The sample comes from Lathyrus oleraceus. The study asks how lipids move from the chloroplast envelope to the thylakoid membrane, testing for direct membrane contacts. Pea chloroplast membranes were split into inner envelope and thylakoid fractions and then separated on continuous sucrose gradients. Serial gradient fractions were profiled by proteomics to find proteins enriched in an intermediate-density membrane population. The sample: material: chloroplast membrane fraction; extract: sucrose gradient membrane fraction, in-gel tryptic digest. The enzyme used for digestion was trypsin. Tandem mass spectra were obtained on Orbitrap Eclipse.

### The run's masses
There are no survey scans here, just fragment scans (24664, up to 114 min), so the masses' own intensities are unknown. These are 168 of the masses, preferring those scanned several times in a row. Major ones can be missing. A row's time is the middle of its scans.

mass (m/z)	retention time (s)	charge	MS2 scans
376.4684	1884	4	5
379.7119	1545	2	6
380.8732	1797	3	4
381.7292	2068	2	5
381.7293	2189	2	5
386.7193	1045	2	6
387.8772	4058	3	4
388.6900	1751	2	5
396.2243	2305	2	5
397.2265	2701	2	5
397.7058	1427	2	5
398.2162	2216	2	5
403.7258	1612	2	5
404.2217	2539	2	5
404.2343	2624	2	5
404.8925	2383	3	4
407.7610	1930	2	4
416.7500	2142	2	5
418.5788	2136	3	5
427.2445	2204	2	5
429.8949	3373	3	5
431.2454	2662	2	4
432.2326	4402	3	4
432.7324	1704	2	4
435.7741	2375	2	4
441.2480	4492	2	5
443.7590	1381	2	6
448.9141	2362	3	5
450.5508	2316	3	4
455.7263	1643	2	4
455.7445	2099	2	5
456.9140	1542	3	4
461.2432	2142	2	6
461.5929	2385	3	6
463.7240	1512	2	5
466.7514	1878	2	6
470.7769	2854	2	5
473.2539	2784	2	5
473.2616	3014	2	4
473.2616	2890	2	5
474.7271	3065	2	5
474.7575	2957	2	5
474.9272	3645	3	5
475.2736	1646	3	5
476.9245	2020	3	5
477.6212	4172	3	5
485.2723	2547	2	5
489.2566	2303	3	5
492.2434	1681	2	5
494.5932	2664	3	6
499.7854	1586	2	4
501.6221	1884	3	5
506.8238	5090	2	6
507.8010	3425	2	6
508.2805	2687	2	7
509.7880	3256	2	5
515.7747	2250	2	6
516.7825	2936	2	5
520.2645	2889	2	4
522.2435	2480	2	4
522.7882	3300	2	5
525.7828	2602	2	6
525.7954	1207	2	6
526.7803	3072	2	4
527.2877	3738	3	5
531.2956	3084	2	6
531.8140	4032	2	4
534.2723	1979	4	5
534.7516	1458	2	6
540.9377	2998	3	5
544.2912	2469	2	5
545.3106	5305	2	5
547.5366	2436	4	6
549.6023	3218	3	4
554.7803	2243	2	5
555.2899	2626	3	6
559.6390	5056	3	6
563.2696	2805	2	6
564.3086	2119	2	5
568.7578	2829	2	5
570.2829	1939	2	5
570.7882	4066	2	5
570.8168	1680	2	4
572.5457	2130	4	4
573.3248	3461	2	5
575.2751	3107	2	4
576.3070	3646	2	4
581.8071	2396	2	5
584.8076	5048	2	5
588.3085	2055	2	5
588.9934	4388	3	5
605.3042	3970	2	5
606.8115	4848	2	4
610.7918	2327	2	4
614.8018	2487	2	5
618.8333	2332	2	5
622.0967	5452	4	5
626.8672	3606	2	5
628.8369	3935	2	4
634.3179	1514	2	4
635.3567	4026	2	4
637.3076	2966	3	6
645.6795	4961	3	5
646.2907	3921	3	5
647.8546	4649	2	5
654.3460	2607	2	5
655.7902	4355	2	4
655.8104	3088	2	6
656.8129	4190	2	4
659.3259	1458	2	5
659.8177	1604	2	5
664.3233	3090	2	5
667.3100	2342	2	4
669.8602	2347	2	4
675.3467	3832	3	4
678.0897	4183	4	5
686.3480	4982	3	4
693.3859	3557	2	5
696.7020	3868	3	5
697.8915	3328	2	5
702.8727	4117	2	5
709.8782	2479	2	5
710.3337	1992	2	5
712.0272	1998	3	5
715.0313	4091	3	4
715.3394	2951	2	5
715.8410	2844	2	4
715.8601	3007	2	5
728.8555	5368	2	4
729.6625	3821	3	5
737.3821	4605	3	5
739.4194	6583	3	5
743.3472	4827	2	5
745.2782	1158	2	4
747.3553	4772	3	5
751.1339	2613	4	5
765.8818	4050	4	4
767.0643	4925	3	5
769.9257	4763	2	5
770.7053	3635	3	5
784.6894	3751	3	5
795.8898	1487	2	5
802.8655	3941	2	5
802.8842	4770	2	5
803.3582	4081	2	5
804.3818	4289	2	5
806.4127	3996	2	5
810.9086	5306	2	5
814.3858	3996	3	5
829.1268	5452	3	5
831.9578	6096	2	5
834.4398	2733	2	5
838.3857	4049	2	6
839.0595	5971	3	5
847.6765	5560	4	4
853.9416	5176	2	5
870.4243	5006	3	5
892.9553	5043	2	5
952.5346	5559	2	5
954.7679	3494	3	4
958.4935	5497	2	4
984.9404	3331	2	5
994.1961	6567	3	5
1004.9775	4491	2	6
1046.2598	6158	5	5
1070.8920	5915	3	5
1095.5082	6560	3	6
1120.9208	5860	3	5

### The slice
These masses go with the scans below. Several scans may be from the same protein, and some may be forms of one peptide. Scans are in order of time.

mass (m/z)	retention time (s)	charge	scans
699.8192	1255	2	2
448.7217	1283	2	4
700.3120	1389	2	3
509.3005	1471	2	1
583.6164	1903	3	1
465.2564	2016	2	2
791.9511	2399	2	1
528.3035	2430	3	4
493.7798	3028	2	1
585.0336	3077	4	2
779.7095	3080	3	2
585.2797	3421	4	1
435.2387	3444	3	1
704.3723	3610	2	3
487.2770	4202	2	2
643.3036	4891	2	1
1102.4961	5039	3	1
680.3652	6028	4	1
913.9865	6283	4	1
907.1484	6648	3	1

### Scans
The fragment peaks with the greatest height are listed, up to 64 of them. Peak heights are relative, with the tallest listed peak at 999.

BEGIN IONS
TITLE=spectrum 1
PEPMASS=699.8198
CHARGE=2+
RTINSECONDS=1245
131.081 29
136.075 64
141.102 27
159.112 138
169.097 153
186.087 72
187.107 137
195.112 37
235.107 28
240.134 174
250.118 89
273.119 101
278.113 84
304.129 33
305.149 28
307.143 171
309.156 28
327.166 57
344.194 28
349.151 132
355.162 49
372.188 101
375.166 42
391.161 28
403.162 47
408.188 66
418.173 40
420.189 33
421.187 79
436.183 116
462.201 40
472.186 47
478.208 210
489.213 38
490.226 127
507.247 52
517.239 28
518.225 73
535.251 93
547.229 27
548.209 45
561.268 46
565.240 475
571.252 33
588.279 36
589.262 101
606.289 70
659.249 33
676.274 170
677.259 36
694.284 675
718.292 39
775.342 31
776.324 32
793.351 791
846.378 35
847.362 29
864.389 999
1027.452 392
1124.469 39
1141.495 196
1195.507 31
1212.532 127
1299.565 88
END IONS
Identified fragments: y2+ +C(+57.02)K at 307.143, y3+ +N at 421.187, y4+ +G at 478.208, y5+ +S at 565.240, y6+ +E at 694.284, y7+ +V at 793.351, y8+ +A at 864.389, y9+ +Y at 1027.452, y10+ +N at 1141.495, y10++ at 571.252, y11+ +A at 1212.532, y12+ +S at 1299.565, b2+ +VS at 187.107, b4+ +AN at 372.188, b5+ +Y at 535.251, b6+ +A at 606.289, y5-H2O+ at 547.229, y5-NH3+ at 548.209, y6-H2O+ at 676.274, y6-NH3+ at 677.259, y7-H2O+ at 775.342, y7-NH3+ at 776.324, y8-H2O+ at 846.378, y8-NH3+ at 847.362, y10-NH3+ at 1124.469, y11-NH3+ at 1195.507, b2-H2O+ at 169.097, b3-H2O+ at 240.134, b4-NH3+ at 355.162, b5-H2O+ at 517.239, b5-NH3+ at 518.225, b6-H2O+ at 588.279, b6-NH3+ at 589.262, a2+ at 159.112, a4+ at 344.194, internal-AN at 186.087, internal-YA at 235.107, internal-NY-CO at 250.118, internal-SAN at 273.119, internal-NY at 278.113, internal-ANY at 349.151, internal-ANYA at 420.189, internal-SANY at 436.183, Y immonium at 136.075
Best match: VSANYAVESGNC(+57.02)K (99%)
From: Outer envelope pore protein 24, chloroplastic (OEP24, O49929)

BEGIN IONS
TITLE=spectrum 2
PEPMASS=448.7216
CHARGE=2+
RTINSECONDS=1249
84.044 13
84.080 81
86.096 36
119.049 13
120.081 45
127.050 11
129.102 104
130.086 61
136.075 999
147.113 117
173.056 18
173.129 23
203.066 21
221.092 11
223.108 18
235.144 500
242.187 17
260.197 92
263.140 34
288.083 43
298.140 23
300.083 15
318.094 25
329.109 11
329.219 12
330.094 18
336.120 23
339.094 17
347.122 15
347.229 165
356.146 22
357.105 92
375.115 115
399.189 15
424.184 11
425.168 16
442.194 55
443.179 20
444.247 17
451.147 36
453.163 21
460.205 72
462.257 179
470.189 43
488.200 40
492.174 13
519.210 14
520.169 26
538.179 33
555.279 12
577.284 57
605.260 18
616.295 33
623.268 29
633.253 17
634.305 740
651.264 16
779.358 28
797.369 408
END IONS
Identified fragments: y1+ +K at 147.113, y2+ +L at 260.197, y3+ +S at 347.229, y4+ +D at 462.257, y5+ +D at 577.284, y6+ +G at 634.305, y7+ +Y at 797.369, y7++ at 399.189, b2+ +VY at 263.140, y1-H2O+ at 129.102, y1-NH3+ at 130.086, y2-H2O+ at 242.187, y3-H2O+ at 329.219, y4-H2O+ at 444.247, y6-H2O+ at 616.295, y7-H2O+ at 779.358, a2+ at 235.144, internal-GD at 173.056, internal-DS at 203.066, internal-YG at 221.092, internal-GDD at 288.083, internal-DDS-H2O at 300.083, internal-DDS at 318.094, internal-YGD at 336.120, internal-GDDS at 375.115, internal-YGDD at 451.147, K-NH3 immonium at 84.080, L/I immonium at 86.096, Y immonium at 136.075
Best match: VYGDDSLK (99%)
From: Outer envelope pore protein 24, chloroplastic (OEP24, O49929)

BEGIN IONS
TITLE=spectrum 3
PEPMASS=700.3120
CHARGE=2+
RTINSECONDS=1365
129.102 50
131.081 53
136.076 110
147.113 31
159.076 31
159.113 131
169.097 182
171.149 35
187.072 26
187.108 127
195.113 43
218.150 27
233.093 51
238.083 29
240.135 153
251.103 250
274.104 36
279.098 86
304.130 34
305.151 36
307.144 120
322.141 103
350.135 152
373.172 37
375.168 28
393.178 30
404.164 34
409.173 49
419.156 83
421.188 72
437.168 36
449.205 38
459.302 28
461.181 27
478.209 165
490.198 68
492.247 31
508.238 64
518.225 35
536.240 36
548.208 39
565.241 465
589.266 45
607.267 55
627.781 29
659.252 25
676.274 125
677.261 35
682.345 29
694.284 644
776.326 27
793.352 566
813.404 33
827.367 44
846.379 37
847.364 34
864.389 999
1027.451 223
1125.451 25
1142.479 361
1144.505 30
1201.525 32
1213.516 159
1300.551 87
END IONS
Relative to scan 1, this peptide measures about 0.98 Da heavier. Shared peaks include scan 1's y2+, y3+, y4+, y5+, y6+, y7+, y8+ and y9+. Shifted by that mass: scan 1's b4+ to 373.172, b5+ to 536.240, b6+ to 607.267, y10+ to 1142.479, y11+ to 1213.516.
Identified fragments: y1+ +K at 147.113, y2+ +C(+57.02) at 307.144, y3+ +N at 421.188, y4+ +G at 478.209, y5+ +S at 565.241, y6+ +E at 694.284, y7+ +V at 793.352, y8+ +A at 864.389, y9+ +Y at 1027.451, y10+ +N(+0.98) at 1142.479, y11+ +A at 1213.516, y12+ +S at 1300.551, b2+ +VS at 187.108, b4+ +AN(+0.98) at 373.172, b5+ +Y at 536.240, b6+ +A at 607.267, y1-H2O+ at 129.102, y3-NH3+ at 404.164, y4-NH3+ at 461.181, y5-NH3+ at 548.208, y6-H2O+ at 676.274, y6-NH3+ at 677.261, y7-NH3+ at 776.326, y8-H2O+ at 846.379, y8-NH3+ at 847.364, y10-NH3+ at 1125.451, b2-H2O+ at 169.097, b3-H2O+ at 240.135, b5-H2O+ at 518.225, b6-H2O+ at 589.266, a2+ at 159.113, a5+ at 508.238, internal-SA-CO at 131.081, internal-SA at 159.076, internal-AN(+0.98) at 187.072, internal-N(+0.98)Y-CO at 251.103, internal-SAN(+0.98) at 274.104, internal-N(+0.98)Y at 279.098, internal-AN(+0.98)Y at 350.135, internal-SAN(+0.98)Y at 437.168, internal-N(+0.98)YAV at 449.205, Y immonium at 136.076
Best match: VSAN(+0.98)YAVESGNC(+57.02)K (99%)
From: Outer envelope pore protein 24, chloroplastic (OEP24, O49929)

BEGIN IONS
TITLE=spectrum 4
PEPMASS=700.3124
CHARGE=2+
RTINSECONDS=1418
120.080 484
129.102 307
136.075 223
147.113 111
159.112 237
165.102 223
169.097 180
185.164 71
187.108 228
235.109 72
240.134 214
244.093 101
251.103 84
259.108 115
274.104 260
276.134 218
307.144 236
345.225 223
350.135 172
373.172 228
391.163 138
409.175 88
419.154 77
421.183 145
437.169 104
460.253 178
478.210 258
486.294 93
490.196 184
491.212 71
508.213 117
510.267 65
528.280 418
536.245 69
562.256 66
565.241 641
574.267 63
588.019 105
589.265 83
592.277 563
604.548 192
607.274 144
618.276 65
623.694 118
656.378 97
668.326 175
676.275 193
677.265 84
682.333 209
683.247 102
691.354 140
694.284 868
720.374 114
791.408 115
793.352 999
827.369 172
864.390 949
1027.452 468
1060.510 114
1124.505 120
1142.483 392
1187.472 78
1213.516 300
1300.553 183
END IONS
Same precursor as scan 3. Recurring here: scan 3's y5+, y6+, y7+, y8+, y9+, y10+, y11+ and y12+.
Identified fragments: y1+ +K at 147.113, y2+ +C(+57.02) at 307.144, y3+ +N at 421.183, y4+ +G at 478.210, y5+ +S at 565.241, y6+ +E at 694.284, y7+ +V at 793.352, y8+ +A at 864.390, y9+ +Y at 1027.452, y10+ +N(+0.98) at 1142.483, y11+ +A at 1213.516, y12+ +S at 1300.553, b2+ +VS at 187.108, b4+ +AN(+0.98) at 373.172, b6+ +YA at 607.274, y1-H2O+ at 129.102, y6-H2O+ at 676.275, y6-NH3+ at 677.265, b2-H2O+ at 169.097, b3-H2O+ at 240.134, b6-H2O+ at 589.265, a2+ at 159.112, internal-YA at 235.109, internal-SAN(+0.98) at 274.104, internal-AN(+0.98)Y at 350.135, internal-SAN(+0.98)Y at 437.169, Y immonium at 136.075
Best match: VSAN(+0.98)YAVESGNC(+57.02)K (99%)
From: Outer envelope pore protein 24, chloroplastic (OEP24, O49929)

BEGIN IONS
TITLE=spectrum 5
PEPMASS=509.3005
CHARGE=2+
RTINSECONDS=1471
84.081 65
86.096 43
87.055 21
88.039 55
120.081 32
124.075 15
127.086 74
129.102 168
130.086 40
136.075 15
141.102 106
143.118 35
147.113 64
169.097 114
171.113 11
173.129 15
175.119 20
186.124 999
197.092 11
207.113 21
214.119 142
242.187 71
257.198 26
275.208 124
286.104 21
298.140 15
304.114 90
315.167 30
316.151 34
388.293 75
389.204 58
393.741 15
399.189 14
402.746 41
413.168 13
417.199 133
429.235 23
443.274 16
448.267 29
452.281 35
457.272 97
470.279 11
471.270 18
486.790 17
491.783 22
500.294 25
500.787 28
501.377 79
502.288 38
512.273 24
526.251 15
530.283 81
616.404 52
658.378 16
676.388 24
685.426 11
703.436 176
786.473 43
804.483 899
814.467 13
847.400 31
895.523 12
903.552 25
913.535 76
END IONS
Identified fragments: y1+ +K at 147.113, y2+ +K at 275.208, y3+ +L at 388.293, y4+ +I at 501.377, y5+ +D at 616.404, y6+ +S at 703.436, y7+ +T at 804.483, y7++ at 402.746, y8+ +V at 903.552, y8++ at 452.281, b2+ +NV at 214.119, b3+ +T at 315.167, y1-H2O+ at 129.102, y1-NH3+ at 130.086, y2-H2O+ at 257.198, y6-H2O+ at 685.426, y7-H2O+ at 786.473, y7-H2O++ at 393.741, y8-H2O++ at 443.274, b2-NH3+ at 197.092, b3-NH3+ at 298.140, a1+ at 87.055, a2+ at 186.124, parent-H2O++ at 500.294, parent-NH3++ at 500.787, internal-LK at 242.187, internal-TSD-H2O at 286.104, internal-TSD at 304.114, internal-SDI at 316.151, internal-TSDI at 417.199, internal-SDIL at 429.235, K-NH3 immonium at 84.081, L/I immonium at 86.096, D immonium at 88.039
Best match: NVTSDILKK (99%)
From: Small ribosomal subunit protein cS22 (KIW84_055717, A0A9D4WWD3)

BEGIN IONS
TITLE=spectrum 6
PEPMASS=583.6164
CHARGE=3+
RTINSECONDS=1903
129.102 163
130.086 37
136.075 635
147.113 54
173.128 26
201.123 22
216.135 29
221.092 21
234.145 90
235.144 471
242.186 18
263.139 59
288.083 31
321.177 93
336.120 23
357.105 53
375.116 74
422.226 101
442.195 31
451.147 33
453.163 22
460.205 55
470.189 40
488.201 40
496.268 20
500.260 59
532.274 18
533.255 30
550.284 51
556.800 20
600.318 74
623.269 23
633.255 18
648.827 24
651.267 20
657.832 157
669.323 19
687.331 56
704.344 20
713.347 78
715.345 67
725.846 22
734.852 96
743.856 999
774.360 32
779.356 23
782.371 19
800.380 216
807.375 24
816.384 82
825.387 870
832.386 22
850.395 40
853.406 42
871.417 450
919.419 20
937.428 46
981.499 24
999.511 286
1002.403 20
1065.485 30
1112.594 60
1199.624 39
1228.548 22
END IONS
Relative to scan 2, the neutral mass is about 852.40 Da heavier. The peaks in common include that scan's b2+ and y1+. Moved by the same mass, divided by the ion's charge: scan 2's y2+ to 1112.594 (y10+ here), y3+ to 1199.624 (y11+ here), y7++ to 825.387 (y15++ here).
Identified fragments: y1+ +K at 147.113, y2+ +S at 234.145, y3+ +S at 321.177, y4+ +T at 422.226, y5+ +Q at 550.284, y6+ +Y at 713.347, y7+ +S at 800.380, y8+ +A at 871.417, y9+ +K at 999.511, y9++ at 500.260, y10+ +L at 1112.594, y10++ at 556.800, y11+ +S at 1199.624, y11++ at 600.318, y12++ +D at 657.832, y13++ +D at 715.345, y14++ +G at 743.856, y15++ +Y at 825.387, b2+ +VY at 263.139, y1-H2O+ at 129.102, y1-NH3+ at 130.086, y2-H2O+ at 216.135, y5-H2O+ at 532.274, y5-NH3+ at 533.255, y7-H2O+ at 782.371, y8-H2O+ at 853.406, y9-H2O+ at 981.499, y12-H2O++ at 648.827, y14-H2O++ at 734.852, y15-H2O++ at 816.384, a2+ at 235.144, internal-SL-CO at 173.128, internal-SL at 201.123, internal-YG at 221.092, internal-LK at 242.186, internal-GDD at 288.083, internal-YGD at 336.120, internal-GDDS at 375.116, internal-YGDD at 451.147, Y immonium at 136.075
Best match: VYGDDSLKASYQTSSK (99%)
From: Outer envelope pore protein 24, chloroplastic (OEP24, O49929)

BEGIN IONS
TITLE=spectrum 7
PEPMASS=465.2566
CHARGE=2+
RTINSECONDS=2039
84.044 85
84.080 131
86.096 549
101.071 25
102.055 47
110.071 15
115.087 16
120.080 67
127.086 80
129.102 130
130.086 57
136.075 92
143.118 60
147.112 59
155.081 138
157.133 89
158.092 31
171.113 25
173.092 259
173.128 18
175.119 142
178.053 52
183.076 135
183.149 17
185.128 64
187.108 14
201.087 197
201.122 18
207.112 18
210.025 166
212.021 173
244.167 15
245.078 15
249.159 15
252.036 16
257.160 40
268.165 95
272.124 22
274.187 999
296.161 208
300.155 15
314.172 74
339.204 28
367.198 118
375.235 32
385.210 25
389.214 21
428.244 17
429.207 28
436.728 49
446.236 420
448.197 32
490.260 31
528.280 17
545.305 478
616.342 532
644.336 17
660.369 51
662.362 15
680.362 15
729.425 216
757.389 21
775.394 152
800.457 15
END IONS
Identified fragments: y1+ +R at 175.119, y2+ +V at 274.187, y3+ +D at 389.214, y4+ +G at 446.236, y5+ +V at 545.305, y6+ +A at 616.342, y7+ +L at 729.425, y8+ +A at 800.457, b2+ +EA at 201.087, b3+ +L at 314.172, b4+ +A at 385.210, y1-NH3+ at 158.092, y2-NH3+ at 257.160, y4-NH3+ at 429.207, y5-NH3+ at 528.280, b2-H2O+ at 183.076, b3-H2O+ at 296.161, b4-H2O+ at 367.198, a1+ at 102.055, a2+ at 173.092, internal-AV-CO at 143.118, internal-AL-CO at 157.133, internal-AV at 171.113, internal-AL at 185.128, internal-VGD at 272.124, E-H2O immonium at 84.044, L/I immonium at 86.096
Best match: EALAVGDVR (99%)
From: FAD synthase (KIW84_066304, A0A9D4WHN6)

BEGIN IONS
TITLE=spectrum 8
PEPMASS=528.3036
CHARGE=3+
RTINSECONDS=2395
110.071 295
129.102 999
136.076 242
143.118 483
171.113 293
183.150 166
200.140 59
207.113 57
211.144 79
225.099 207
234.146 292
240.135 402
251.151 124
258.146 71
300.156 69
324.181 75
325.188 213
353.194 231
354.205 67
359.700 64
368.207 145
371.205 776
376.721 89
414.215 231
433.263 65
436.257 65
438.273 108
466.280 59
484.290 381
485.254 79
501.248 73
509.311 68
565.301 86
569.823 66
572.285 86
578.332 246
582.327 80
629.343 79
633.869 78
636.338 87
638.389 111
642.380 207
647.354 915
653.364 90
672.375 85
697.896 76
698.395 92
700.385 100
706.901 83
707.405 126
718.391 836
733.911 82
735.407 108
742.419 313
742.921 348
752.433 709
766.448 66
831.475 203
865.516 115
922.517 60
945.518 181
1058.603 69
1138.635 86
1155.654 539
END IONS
Identified fragments: y2+ +SK at 234.146, y3+ +H at 371.205, y4+ +I at 484.290, y5+ +Y at 647.354, y5++ at 324.181, y6+ +A at 718.391, y6++ at 359.700, y7+ +L at 831.475, y8+ +N at 945.518, y9+ +L at 1058.603, y10+ +P at 1155.654, y10++ at 578.332, y11++ +K at 642.380, y12++ +E at 706.901, y13++ +A at 742.419, b2+ +VA at 171.113, b3+ +E at 300.156, b6+ +KPL at 638.389, b7+ +N at 752.433, b7++ at 376.721, b8+ +L at 865.516, b8++ at 433.263, y1-H2O+ at 129.102, y3-H2O+ at 353.194, y4-H2O+ at 466.280, y5-H2O+ at 629.343, y6-H2O+ at 700.385, y10-NH3+ at 1138.635, y10-NH3++ at 569.823, y11-NH3++ at 633.869, y12-H2O++ at 697.896, y13-NH3++ at 733.911, b7-NH3+ at 735.407, b7-NH3++ at 368.207, a2+ at 143.118, internal-PL-CO at 183.150, internal-PL at 211.144, internal-HS at 225.099, internal-EK-H2O at 240.135, internal-IH at 251.151, internal-EK at 258.146, internal-PLN at 325.188, internal-YIH at 414.215, internal-PLNL at 438.273, internal-AYIH at 485.254, internal-YIHS at 501.248, internal-PLNLA at 509.311, internal-PLNLAY at 672.375, H immonium at 110.071, Y immonium at 136.076, y12-H2O++ iso1 at 698.395, y12++ iso1 at 707.405, y13++ iso1 at 742.921
Best match: VAEKPLNLAYIHSK (99%)
From: Outer envelope pore protein 24, chloroplastic (OEP24, O49929)

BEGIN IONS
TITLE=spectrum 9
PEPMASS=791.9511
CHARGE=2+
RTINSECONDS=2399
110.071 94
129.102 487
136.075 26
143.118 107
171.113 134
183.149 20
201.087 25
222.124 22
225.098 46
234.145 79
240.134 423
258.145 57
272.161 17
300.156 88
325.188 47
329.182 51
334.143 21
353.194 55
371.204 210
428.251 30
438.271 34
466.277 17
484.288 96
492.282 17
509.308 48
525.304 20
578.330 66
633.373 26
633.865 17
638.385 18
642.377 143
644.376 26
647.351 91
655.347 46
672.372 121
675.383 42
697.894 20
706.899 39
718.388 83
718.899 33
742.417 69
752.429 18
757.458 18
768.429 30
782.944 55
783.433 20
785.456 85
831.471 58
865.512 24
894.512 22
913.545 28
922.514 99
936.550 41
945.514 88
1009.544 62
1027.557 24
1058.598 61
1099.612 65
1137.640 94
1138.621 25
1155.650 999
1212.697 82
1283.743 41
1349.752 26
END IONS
The same neutral mass as scan 8, at another charge and at about the same time. Recurring here: scan 8's y7+, y8+, y9+, y10+, y10++, y11++, y12++ and y13++.
Identified fragments: y2+ +SK at 234.145, y3+ +H at 371.204, y4+ +I at 484.288, y5+ +Y at 647.351, y6+ +A at 718.388, y7+ +L at 831.471, y8+ +N at 945.514, y9+ +L at 1058.598, y10+ +P at 1155.650, y10++ at 578.330, y11+ +K at 1283.743, y11++ at 642.377, y12++ +E at 706.899, y13++ +A at 742.417, b2+ +VA at 171.113, b3+ +E at 300.156, b4+ +K at 428.251, b5+ +P at 525.304, b6+ +L at 638.385, b7+ +N at 752.429, b8+ +L at 865.512, b9+ +A at 936.550, b10+ +Y at 1099.612, b11+ +I at 1212.697, b12+ +H at 1349.752, b12++ at 675.383, b13++ +S at 718.899, y1-H2O+ at 129.102, y3-H2O+ at 353.194, y4-H2O+ at 466.277, y10-H2O+ at 1137.640, y10-NH3+ at 1138.621, y11-H2O++ at 633.373, y11-NH3++ at 633.865, y12-H2O++ at 697.894, a2+ at 143.118, a3+ at 272.161, parent-H2O++ at 782.944, parent-NH3++ at 783.433, internal-AE at 201.087, internal-HS at 225.098, internal-EK-H2O at 240.134, internal-EK at 258.145, internal-PLN at 325.188, internal-AEK at 329.182, internal-PLNL at 438.271, internal-PLNLA at 509.308, internal-PLNLAY at 672.372, H immonium at 110.071, Y immonium at 136.075
Best match: VAEKPLNLAYIHSK (99%)
From: Outer envelope pore protein 24, chloroplastic (OEP24, O49929)

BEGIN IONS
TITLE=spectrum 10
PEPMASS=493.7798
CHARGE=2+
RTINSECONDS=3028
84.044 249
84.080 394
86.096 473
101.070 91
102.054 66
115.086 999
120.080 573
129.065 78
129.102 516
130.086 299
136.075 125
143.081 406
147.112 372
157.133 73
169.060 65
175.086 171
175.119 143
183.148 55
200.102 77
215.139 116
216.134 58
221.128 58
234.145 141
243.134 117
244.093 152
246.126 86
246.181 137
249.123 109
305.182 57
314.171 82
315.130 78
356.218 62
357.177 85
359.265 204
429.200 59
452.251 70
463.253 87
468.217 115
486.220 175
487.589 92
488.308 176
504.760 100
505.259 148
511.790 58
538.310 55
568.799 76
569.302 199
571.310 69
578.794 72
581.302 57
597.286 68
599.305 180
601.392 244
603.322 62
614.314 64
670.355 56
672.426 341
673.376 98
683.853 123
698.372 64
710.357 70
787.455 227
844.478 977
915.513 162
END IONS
Identified fragments: y1+ +K at 147.112, y2+ +V at 246.181, y3+ +L at 359.265, y4+ +E at 488.308, y5+ +L at 601.392, y6+ +A at 672.426, y7+ +D at 787.455, y8+ +G at 844.478, y9+ +A at 915.513, b2+ +AA at 143.081, b3+ +G at 200.102, b4+ +D at 315.130, y1-H2O+ at 129.102, y1-NH3+ at 130.086, a2+ at 115.086, internal-AG-CO at 101.070, internal-AG at 129.065, internal-LE-CO at 215.139, internal-LE at 243.134, internal-AGD at 244.093, internal-ALE at 314.171, internal-LEL at 356.218, internal-GDAL at 357.177, internal-DALE at 429.200, E-H2O immonium at 84.044, K-NH3 immonium at 84.080, L/I immonium at 86.096, E immonium at 102.054
Best match: AAGDALELVK (99%)
From: FAD synthase (KIW84_066304, A0A9D4WHN6)

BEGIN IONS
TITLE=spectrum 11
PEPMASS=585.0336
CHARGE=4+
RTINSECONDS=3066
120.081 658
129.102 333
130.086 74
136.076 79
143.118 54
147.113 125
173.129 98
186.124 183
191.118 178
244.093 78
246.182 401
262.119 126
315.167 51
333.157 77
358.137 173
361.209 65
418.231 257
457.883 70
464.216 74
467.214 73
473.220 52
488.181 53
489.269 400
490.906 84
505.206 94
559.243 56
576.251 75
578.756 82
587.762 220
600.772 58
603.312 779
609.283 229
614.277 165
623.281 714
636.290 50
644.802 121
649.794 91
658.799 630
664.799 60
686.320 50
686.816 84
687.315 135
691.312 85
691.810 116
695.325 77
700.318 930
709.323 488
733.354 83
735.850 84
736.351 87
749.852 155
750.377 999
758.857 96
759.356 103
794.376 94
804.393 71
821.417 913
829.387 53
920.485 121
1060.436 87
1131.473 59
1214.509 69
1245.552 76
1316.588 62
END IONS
Identified fragments: y1+ +K at 147.113, y2+ +V at 246.182, y3+ +D at 361.209, y4+ +G at 418.231, y5+ +A at 489.269, y6+ +N at 603.312, y7+ +F at 750.377, y8+ +A at 821.417, y9+ +V at 920.485, b2+ +GK at 186.124, b4+ +YD at 464.216, b7+ +LDH at 829.387, b11++ at 587.762, b12+ +A at 1245.552, b12++ at 623.281, b13+ +A at 1316.588, b13++ at 658.799, b14++ +T at 709.323, b14+++ at 473.220, b15++ +V at 758.857, b16++ +A at 794.376, y1-H2O+ at 129.102, y1-NH3+ at 130.086, y7-NH3+ at 733.354, y8-NH3+ at 804.393, b11-H2O++ at 578.756, b12-H2O++ at 614.277, b13-H2O++ at 649.794, b14-H2O++ at 700.318, b15-H2O++ at 749.852, internal-AGD at 244.093, internal-FN at 262.119, internal-AFN at 333.157, internal-NAGD at 358.137, F immonium at 120.081, Y immonium at 136.076, b15++ iso1 at 759.356
Best match: GKYDLDHNSSGAATVAFNAGDVK (99%)
From: Outer envelope pore protein 24, chloroplastic (OEP24, O49929)

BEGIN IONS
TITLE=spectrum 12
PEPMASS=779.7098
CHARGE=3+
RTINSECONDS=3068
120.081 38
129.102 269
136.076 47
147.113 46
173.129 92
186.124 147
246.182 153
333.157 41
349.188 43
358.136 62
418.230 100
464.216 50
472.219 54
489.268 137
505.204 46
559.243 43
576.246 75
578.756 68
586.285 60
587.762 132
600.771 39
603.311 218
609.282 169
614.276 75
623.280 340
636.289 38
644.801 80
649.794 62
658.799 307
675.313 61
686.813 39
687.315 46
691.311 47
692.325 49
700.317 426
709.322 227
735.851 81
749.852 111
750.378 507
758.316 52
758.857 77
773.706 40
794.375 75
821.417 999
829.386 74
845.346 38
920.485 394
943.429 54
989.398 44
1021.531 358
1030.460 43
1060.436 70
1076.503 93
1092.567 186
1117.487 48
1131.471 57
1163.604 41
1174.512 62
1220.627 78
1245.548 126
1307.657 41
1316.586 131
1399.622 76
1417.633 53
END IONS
Same neutral mass as scan 11, at another charge and at about the same time. Shared peaks include that scan's y1+, y2+, y4+, y5+, y6+, y7+, y8+ and y9+.
Identified fragments: y1+ +K at 147.113, y2+ +V at 246.182, y4+ +GD at 418.230, y5+ +A at 489.268, y6+ +N at 603.311, y7+ +F at 750.378, y8+ +A at 821.417, y9+ +V at 920.485, y10+ +T at 1021.531, y11+ +A at 1092.567, y12+ +A at 1163.604, y13+ +G at 1220.627, y14+ +S at 1307.657, y21++ at 1076.503, b2+ +GK at 186.124, b3+ +Y at 349.188, b4+ +D at 464.216, b6+ +LD at 692.325, b7+ +H at 829.386, b8+ +N at 943.429, b8++ at 472.219, b9+ +S at 1030.460, b10+ +S at 1117.487, b11+ +G at 1174.512, b11++ at 587.762, b12+ +A at 1245.548, b12++ at 623.280, b13+ +A at 1316.586, b13++ at 658.799, b14+ +T at 1417.633, b14++ at 709.322, b15++ +V at 758.857, b16++ +A at 794.375, y1-H2O+ at 129.102, y6-NH3+ at 586.285, b11-H2O++ at 578.756, b12-H2O++ at 614.276, b13-H2O++ at 649.794, b14-H2O+ at 1399.622, b14-H2O++ at 700.317, b15-H2O++ at 749.852, parent-H2O+++ at 773.706, internal-AFN at 333.157, internal-NAGD at 358.136, F immonium at 120.081, Y immonium at 136.076
Best match: GKYDLDHNSSGAATVAFNAGDVK (99%)
From: Outer envelope pore protein 24, chloroplastic (OEP24, O49929)

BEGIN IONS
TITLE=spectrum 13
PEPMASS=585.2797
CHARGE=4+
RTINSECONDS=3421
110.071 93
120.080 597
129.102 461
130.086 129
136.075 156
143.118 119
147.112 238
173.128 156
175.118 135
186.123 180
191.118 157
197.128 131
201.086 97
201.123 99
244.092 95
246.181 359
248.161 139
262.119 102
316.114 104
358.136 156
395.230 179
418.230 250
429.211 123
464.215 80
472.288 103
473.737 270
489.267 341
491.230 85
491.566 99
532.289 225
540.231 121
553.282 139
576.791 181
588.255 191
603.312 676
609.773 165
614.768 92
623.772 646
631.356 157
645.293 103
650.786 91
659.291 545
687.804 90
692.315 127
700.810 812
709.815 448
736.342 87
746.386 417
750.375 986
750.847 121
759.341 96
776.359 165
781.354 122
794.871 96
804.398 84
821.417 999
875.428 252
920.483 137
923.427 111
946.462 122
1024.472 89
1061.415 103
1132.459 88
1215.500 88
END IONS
Against scan 12, this peptide measures about 0.98 Da heavier. The peaks in common include scan 12's y1+, y2+, y4+, y5+, y6+, y7+, y8+ and y9+. Shifted by that mass, divided by the ion's charge: that scan's b11++ to 588.255, b12++ to 623.772, b13++ to 659.291, b14++ to 709.815, b15++ to 759.341.
Identified fragments: y1+ +K at 147.112, y2+ +V at 246.181, y4+ +GD at 418.230, y5+ +A at 489.267, y6+ +N at 603.312, y7+ +F at 750.375, y8+ +A at 821.417, y9+ +V at 920.483, b2+ +GK at 186.123, b4+ +YD at 464.215, b6+ +LD at 692.315, b11++ at 588.255, b12++ +A at 623.772, b13++ +A at 659.291, b14++ +T at 709.815, b15++ +V at 759.341, b16++ +A at 794.871, y1-H2O+ at 129.102, y1-NH3+ at 130.086, y8-NH3+ at 804.398, b12-H2O++ at 614.768, b13-NH3++ at 650.786, b14-H2O++ at 700.810, internal-TV-CO at 173.128, internal-TV at 201.123, internal-AGD at 244.092, internal-FN at 262.119, internal-NAGD at 358.136, H immonium at 110.071, F immonium at 120.080, Y immonium at 136.075
Best match: GKYDLDHN(+0.98)SSGAATVAFNAGDVK (90%)
From: Outer envelope pore protein 24, chloroplastic (OEP24, O49929)

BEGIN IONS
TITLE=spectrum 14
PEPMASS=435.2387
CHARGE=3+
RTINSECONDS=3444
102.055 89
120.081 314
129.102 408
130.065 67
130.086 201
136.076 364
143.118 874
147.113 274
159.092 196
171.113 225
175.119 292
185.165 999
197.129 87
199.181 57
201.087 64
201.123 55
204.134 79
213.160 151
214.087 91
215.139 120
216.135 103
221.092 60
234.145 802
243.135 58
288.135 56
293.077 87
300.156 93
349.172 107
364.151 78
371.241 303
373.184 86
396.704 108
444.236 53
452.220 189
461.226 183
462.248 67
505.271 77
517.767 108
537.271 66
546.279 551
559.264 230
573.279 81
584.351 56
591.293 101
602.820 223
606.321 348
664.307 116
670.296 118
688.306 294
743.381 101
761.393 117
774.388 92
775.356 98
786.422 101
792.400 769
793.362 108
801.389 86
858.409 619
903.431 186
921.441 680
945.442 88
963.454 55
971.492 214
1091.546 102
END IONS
Identified fragments: y1+ +K at 147.113, y2+ +S at 234.145, y3+ +N(+0.98) at 349.172, y4+ +R at 505.271, y5+ +T at 606.321, y6+ +W at 792.400, y6++ at 396.704, y7+ +E at 921.441, y7++ at 461.226, y8++ +L at 517.767, y9+ +G at 1091.546, y9++ at 546.279, y10++ +L at 602.820, b2+ +VL at 213.160, y1-H2O+ at 129.102, y1-NH3+ at 130.086, y2-H2O+ at 216.135, y6-H2O+ at 774.388, y7-H2O+ at 903.431, y7-H2O++ at 452.220, y9-H2O++ at 537.271, a2+ at 185.165, internal-LG-CO at 143.118, internal-LG at 171.113, internal-LE-CO at 215.139, internal-LE at 243.135, internal-WT at 288.135, internal-GLE at 300.156, internal-TRN(+0.98) at 373.184, internal-WTR at 444.236, internal-WTRN(+0.98) at 559.264, internal-EWTR at 573.279, E immonium at 102.055, W immonium at 159.092
Best match: VLGLEWTRN(+0.98)SK (99%)
From: Outer envelope pore protein 24, chloroplastic (OEP24, O49929)

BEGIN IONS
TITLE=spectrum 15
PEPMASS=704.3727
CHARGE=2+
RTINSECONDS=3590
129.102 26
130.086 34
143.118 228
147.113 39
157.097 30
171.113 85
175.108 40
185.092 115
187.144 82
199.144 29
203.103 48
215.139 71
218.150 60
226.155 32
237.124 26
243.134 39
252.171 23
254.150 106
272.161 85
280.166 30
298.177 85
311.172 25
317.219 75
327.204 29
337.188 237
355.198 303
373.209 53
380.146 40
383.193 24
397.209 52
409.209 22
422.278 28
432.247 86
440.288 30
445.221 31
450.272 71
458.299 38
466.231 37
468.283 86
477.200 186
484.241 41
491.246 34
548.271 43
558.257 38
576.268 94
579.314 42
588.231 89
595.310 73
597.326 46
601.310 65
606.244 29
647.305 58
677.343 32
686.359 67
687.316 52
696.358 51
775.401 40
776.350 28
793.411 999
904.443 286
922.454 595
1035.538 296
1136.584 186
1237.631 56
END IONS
Identified fragments: y1+ +K at 147.113, y2+ +A at 218.150, y3+ +V at 317.219, y4+ +D at 432.247, y5+ +Y at 595.310, y6+ +T at 696.358, y7+ +P at 793.411, y7++ at 397.209, y8+ +E at 922.454, y9+ +I at 1035.538, y10+ +T at 1136.584, y11+ +T at 1237.631, b2+ +GL at 171.113, b3+ +T at 272.161, b4+ +T at 373.209, y1-H2O+ at 129.102, y1-NH3+ at 130.086, y7-H2O+ at 775.401, y8-H2O+ at 904.443, b3-H2O+ at 254.150, b4-H2O+ at 355.198, b5-H2O+ at 468.283, b6-H2O+ at 597.326, a2+ at 143.118, internal-TT-CO at 175.108, internal-TT-H2O at 185.092, internal-LT-CO at 187.144, internal-TT at 203.103, internal-LT at 215.139, internal-IE at 243.134, internal-TYD at 380.146, internal-PTYD at 477.200, internal-PTYDV at 576.268, internal-PTYDVA at 647.305
Best match: GLTTIEPTYDVAK (99%)
From: Outer envelope pore protein 24, chloroplastic (OEP24, O49929)

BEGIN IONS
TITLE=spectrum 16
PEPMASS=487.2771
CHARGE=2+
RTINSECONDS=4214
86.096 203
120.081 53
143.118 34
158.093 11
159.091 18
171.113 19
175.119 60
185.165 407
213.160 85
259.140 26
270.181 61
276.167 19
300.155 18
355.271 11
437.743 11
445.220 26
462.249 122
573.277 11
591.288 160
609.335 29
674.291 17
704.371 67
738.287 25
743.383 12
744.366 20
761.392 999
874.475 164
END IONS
Compared with scan 14, this peptide measures about 330.15 Da lighter. Shared peaks include scan 14's b2+. Moved by the same mass: that scan's y4+ to 175.119 (y1+ here), y5+ to 276.167 (y2+ here), y6+ to 462.249 (y3+ here), y7+ to 591.288 (y4+ here), y9+ to 761.392 (y6+ here).
Identified fragments: y1+ +R at 175.119, y2+ +T at 276.167, y3+ +W at 462.249, y4+ +E at 591.288, y5+ +L at 704.371, y6+ +G at 761.392, y7+ +L at 874.475, y7++ at 437.743, b2+ +VL at 213.160, b3+ +G at 270.181, y1-NH3+ at 158.093, y2-NH3+ at 259.140, y3-NH3+ at 445.220, y4-H2O+ at 573.277, y6-H2O+ at 743.383, y6-NH3+ at 744.366, a2+ at 185.165, internal-LG-CO at 143.118, internal-LG at 171.113, internal-GLE at 300.155, L/I immonium at 86.096, W immonium at 159.091
Best match: VLGLEWTR (99%)
From: Outer envelope pore protein 24, chloroplastic (OEP24, O49929)

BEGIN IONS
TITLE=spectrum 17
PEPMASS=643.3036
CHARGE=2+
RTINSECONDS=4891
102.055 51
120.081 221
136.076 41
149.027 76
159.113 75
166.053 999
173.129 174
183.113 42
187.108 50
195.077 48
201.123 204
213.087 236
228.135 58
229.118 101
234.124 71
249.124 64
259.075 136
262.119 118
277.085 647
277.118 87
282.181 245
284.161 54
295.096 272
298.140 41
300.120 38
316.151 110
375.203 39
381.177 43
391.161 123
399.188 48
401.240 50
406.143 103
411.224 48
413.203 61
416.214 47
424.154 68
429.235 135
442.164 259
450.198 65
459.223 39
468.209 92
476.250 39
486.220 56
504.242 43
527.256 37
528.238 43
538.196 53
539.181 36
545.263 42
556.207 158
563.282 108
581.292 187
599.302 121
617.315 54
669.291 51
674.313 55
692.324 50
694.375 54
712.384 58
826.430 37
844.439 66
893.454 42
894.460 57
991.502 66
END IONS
Identified fragments: y1+ +M(+15.99) at 166.053, y2+ +E at 295.096, y3+ +F at 442.164, y4+ +N at 556.207, y5+ +L at 669.291, b2+ +LS at 201.123, b4+ +VE at 429.235, b6+ +ST at 617.315, b8+ +LN at 844.439, b9+ +F at 991.502, y2-H2O+ at 277.085, y3-H2O+ at 424.154, y4-H2O+ at 538.196, y4-NH3+ at 539.181, b2-H2O+ at 183.113, b3-H2O+ at 282.181, b4-H2O+ at 411.224, b6-H2O+ at 599.302, b7-H2O+ at 712.384, b8-H2O+ at 826.430, a2+ at 173.129, a4+ at 401.240, internal-SV-CO at 159.113, internal-SV at 187.108, internal-LN at 228.135, internal-VE at 229.118, internal-NF-CO at 234.124, internal-FE-CO at 249.124, internal-NF at 262.119, internal-FE at 277.118, internal-SVE-H2O at 298.140, internal-SVE at 316.151, internal-LNF at 375.203, internal-NFE at 391.161, internal-STLN at 416.214, internal-TLNF at 476.250, internal-LNFE at 504.242, E immonium at 102.055, F immonium at 120.081
Best match: LSVESTLNFEM(+15.99) (99%)
From: Outer envelope pore protein 24, chloroplastic (OEP24, O49929)

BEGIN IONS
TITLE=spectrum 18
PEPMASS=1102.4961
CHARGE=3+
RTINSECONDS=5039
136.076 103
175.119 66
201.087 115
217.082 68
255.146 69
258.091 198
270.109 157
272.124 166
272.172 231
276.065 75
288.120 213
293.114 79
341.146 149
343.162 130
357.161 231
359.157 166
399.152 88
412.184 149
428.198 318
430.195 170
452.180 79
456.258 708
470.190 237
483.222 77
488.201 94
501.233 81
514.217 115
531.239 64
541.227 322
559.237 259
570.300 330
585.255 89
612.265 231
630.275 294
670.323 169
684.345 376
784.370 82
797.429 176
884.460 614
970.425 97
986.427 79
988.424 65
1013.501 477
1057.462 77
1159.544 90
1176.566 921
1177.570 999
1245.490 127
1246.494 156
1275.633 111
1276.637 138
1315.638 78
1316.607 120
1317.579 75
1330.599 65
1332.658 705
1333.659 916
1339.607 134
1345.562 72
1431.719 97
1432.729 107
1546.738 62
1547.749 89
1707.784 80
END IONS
Identified fragments: y1+ +R at 175.119, y2+ +P at 272.172, y4+ +PS at 456.258, y5+ +N at 570.300, y6+ +N at 684.345, y7+ +L at 797.429, y8+ +S at 884.460, y9+ +E at 1013.501, y10+ +Y at 1176.566, y11+ +V at 1275.633, y12+ +G at 1332.658, y13+ +V at 1431.719, y14+ +D at 1546.738, b2+ +EA at 201.087, b3+ +S at 288.120, b5+ +EA at 488.201, b6+ +A at 559.237, b7+ +A at 630.275, b10+ +PC(+57.02)V at 986.427, b11+ +A at 1057.462, y2-NH3+ at 255.146, y10-NH3+ at 1159.544, y12-NH3+ at 1315.638, b3-H2O+ at 270.109, b4-H2O+ at 399.152, b5-H2O+ at 470.190, b6-H2O+ at 541.227, b7-H2O+ at 612.265, a6+ at 531.239, internal-SE at 217.082, internal-PC(+57.02) at 258.091, internal-EAA at 272.124, internal-C(+57.02)D at 276.065, internal-YE at 293.114, internal-EAAA at 343.162, internal-PC(+57.02)V at 357.161, internal-ASEA at 359.157, internal-APC(+57.02)V at 428.198, internal-PC(+57.02)VALE at 670.323, Y immonium at 136.076, y10+ iso1 at 1177.570, y11+ iso1 at 1276.637, y12+ iso1 at 1333.659, y13+ iso1 at 1432.729, y14+ iso1 at 1547.749
Best match: EASEAAAPC(+57.02)VALENGEC(+57.02)DVGVYESLNNPSPR (98%)
From: Urease accessory protein UreH-like transmembrane domain-containing protein (KIW84_050049, A0A9D4WK56)

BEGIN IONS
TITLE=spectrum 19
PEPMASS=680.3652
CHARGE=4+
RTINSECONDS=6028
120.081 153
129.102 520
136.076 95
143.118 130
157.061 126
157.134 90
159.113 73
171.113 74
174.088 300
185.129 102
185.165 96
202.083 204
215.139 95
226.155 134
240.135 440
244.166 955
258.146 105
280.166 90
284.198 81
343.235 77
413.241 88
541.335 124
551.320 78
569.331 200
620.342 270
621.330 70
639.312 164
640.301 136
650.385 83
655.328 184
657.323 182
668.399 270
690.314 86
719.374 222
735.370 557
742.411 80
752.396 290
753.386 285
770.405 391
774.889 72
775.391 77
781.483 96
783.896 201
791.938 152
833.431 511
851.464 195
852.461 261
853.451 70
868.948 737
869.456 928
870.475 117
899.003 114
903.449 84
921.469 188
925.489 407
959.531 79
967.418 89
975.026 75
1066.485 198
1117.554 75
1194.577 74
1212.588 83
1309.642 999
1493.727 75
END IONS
Identified fragments: y2+ +PK at 244.166, y3+ +V at 343.235, y5+ +YN at 620.342, y6+ +D at 735.370, y8+ +SV at 921.469, y11+ +GSF at 1212.588, y12+ +P at 1309.642, y12++ at 655.328, y13++ +K at 719.374, y14++ +E at 783.896, y15++ +V at 833.431, y16++ +A at 868.948, y17++ +L at 925.489, y18++ +V at 975.026, b2+ +NS at 202.083, b7+ at 657.323, b8+ +L at 770.405, y1-H2O+ at 129.102, y2-H2O+ at 226.155, y11-H2O+ at 1194.577, y14-H2O++ at 774.889, b7-H2O+ at 639.312, b7-NH3+ at 640.301, b8-H2O+ at 752.396, b8-NH3+ at 753.386, b9-H2O+ at 851.464, a2+ at 174.088, a8+ at 742.411, internal-GL-CO at 143.118, internal-LA-CO at 157.134, internal-GL at 171.113, internal-LA at 185.129, internal-LT at 215.139, internal-EK-H2O at 240.135, internal-EK at 258.146, internal-VLA at 284.198, internal-LAVE at 413.241, internal-PSLTGL at 569.331, F immonium at 120.081, Y immonium at 136.076, y14-H2O++ iso1 at 775.391, y16++ iso1 at 869.456
Best match: NSPSLTGLVLAVEKPGSFSVDYNVPK (99%)
From: Outer envelope pore protein 24, chloroplastic (OEP24, O49929)

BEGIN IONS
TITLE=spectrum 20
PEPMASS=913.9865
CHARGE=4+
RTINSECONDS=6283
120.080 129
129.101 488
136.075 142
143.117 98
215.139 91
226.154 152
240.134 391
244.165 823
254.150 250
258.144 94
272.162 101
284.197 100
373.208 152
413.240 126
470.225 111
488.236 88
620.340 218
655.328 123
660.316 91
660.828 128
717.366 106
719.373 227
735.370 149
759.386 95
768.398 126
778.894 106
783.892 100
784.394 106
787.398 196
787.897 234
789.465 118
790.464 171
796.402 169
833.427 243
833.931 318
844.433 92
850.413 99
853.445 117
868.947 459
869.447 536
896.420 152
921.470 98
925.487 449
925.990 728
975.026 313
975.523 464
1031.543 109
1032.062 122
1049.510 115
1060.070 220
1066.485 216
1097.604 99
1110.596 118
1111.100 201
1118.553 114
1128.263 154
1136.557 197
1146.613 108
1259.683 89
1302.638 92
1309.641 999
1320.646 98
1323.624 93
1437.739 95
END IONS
Compared with scan 19, this peptide measures about 934.49 Da heavier. Recurring here: scan 19's y12+, y12++, y13++, y14++, y15++, y16++, y17++ and y18++. Moved by the same mass: that scan's b2+ to 1136.557 (b11+ here).
Identified fragments: y2+ +PK at 244.165, y5+ +YNV at 620.340, y6+ +D at 735.370, y8+ +SV at 921.470, y12+ at 1309.641, y12++ at 655.328, y13+ +K at 1437.739, y13++ at 719.373, y14++ +E at 783.892, y15++ +V at 833.427, y16++ +A at 868.947, y17++ +L at 925.487, y18++ +V at 975.026, y20++ +GL at 1060.070, y21++ +T at 1110.596, b3+ +ASI at 272.162, b4+ +T at 373.208, b5+ +D at 488.236, b7+ +AT at 660.316, b11+ at 1136.557, b13+ +PS at 1320.646, b13++ at 660.828, b14++ +L at 717.366, b16++ +TG at 796.402, y1-H2O+ at 129.101, y2-H2O+ at 226.154, b3-H2O+ at 254.150, b5-H2O+ at 470.225, b11-H2O+ at 1118.553, b13-H2O+ at 1302.638, b15-NH3++ at 759.386, b16-H2O++ at 787.398, b16-NH3++ at 787.897, b17-NH3++ at 844.433, internal-IT at 215.139, internal-EK-H2O at 240.134, internal-EK at 258.144, internal-VLA at 284.197, internal-LAVE at 413.240, F immonium at 120.080, Y immonium at 136.075, y14++ iso1 at 784.394, y15++ iso1 at 833.931, y16++ iso1 at 869.447, y17++ iso1 at 925.990, y18++ iso1 at 975.523, y21++ iso1 at 1111.100
Best match: ASITDATFKNSPSLTGLVLAVEKPGSFSVDYNVPK (99%)
From: Outer envelope pore protein 24, chloroplastic (OEP24, O49929)

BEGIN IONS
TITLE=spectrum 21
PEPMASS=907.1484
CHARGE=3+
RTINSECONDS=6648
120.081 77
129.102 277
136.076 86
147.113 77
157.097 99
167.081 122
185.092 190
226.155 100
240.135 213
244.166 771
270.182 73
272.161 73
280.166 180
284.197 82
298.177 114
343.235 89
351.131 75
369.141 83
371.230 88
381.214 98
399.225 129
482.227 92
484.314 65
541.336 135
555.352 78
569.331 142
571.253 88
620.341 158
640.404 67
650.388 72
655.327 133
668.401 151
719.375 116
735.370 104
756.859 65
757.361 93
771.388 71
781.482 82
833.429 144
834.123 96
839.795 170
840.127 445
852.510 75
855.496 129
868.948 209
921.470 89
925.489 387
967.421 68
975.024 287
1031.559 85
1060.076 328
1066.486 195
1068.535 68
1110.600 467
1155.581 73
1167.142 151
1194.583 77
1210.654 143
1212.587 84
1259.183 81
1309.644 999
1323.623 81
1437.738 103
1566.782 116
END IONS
Against scan 19, this peptide measures about 0.99 Da heavier. Recurring here: scan 19's y11+, y12+, y12++, y13++, y15++, y16++, y17++ and y18++. Moved by the same mass: scan 19's b8+ to 771.388.
Identified fragments: y1+ +K at 147.113, y2+ +P at 244.166, y3+ +V at 343.235, y5+ +YN at 620.341, y6+ +D at 735.370, y8+ +SV at 921.470, y9+ +F at 1068.535, y11+ +GS at 1212.587, y12+ +P at 1309.644, y12++ at 655.327, y13+ +K at 1437.738, y13++ at 719.375, y14+ +E at 1566.782, y15++ +V at 833.429, y16++ +A at 868.948, y17++ +L at 925.489, y18++ +V at 975.024, y19++ +L at 1031.559, y20++ +G at 1060.076, y21++ +T at 1110.600, y22++ +L at 1167.142, y23++ +S at 1210.654, y24++ +P at 1259.183, y24+++ at 839.795, b8+ at 771.388, y1-H2O+ at 129.102, y2-H2O+ at 226.155, y11-H2O+ at 1194.583, b4-H2O+ at 369.141, b5-H2O+ at 482.227, internal-SP-CO at 157.097, internal-SP-H2O at 167.081, internal-SP at 185.092, internal-GLV at 270.182, internal-LTG at 272.161, internal-PSL-H2O at 280.166, internal-VLA at 284.197, internal-PSL at 298.177, internal-TGLV at 371.230, internal-PSLT at 399.225, internal-PSLTGL at 569.331, F immonium at 120.081, Y immonium at 136.076, y24+++ iso1 at 840.127
Best match: N(+0.98)SPSLTGLVLAVEKPGSFSVDYNVPK (90%); or NSPSLTGLVLAVEKPGSFSVDYNVPK isolated at M+1 (5%)
From: Outer envelope pore protein 24, chloroplastic (OEP24, O49929)

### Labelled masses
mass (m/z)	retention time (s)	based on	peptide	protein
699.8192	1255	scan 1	VSANYAVESGNC(+57.02)K	OEP24
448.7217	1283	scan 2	VYGDDSLK	OEP24
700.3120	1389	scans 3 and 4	VSAN(+0.98)YAVESGNC(+57.02)K	OEP24
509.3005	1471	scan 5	NVTSDILKK	Small ribosomal subunit protein cS22 (A0A9D4WWD3)
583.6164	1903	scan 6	VYGDDSLKASYQTSSK	OEP24
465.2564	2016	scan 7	EALAVGDVR	FAD synthase (A0A9D4WHN6)
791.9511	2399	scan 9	VAEKPLNLAYIHSK	OEP24
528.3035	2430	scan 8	VAEKPLNLAYIHSK	OEP24
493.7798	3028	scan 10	AAGDALELVK	FAD synthase (A0A9D4WHN6)
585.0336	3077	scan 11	GKYDLDHNSSGAATVAFNAGDVK	OEP24
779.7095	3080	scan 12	GKYDLDHNSSGAATVAFNAGDVK	OEP24
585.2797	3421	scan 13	GKYDLDHN(+0.98)SSGAATVAFNAGDVK	OEP24
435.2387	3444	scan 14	VLGLEWTRN(+0.98)SK	OEP24
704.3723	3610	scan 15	GLTTIEPTYDVAK	OEP24
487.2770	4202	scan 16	VLGLEWTR	OEP24
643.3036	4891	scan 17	LSVESTLNFEM(+15.99)	OEP24
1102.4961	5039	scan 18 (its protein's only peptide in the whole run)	EASEAAAPC(+57.02)VALENGEC(+57.02)DVGVYESLNNPSPR	Urease accessory protein UreH-like transmembrane domain-containing protein (A0A9D4WK56) (rests on one peptide)
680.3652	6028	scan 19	NSPSLTGLVLAVEKPGSFSVDYNVPK	OEP24
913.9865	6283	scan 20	ASITDATFKNSPSLTGLVLAVEKPGSFSVDYNVPK	OEP24
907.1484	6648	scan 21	N(+0.98)SPSLTGLVLAVEKPGSFSVDYNVPK	OEP24

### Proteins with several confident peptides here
- Scans 1, 2, 3, 4, 6, 8, 9, 11, 12, 13, 14, 15, 16, 17, 19, 20 and 21: 11 peptides of Outer envelope pore protein 24, chloroplastic (OEP24, O49929). These scans cover residues 7-29, 32-66, 79-92, 111-123, 132-144, 155-181 and 203-213 of its 213 residues.
- Scans 7 and 10: 2 peptides of FAD synthase (KIW84_066304, A0A9D4WHN6). These scans cover residues 221-230 and 274-282 of its 382 residues.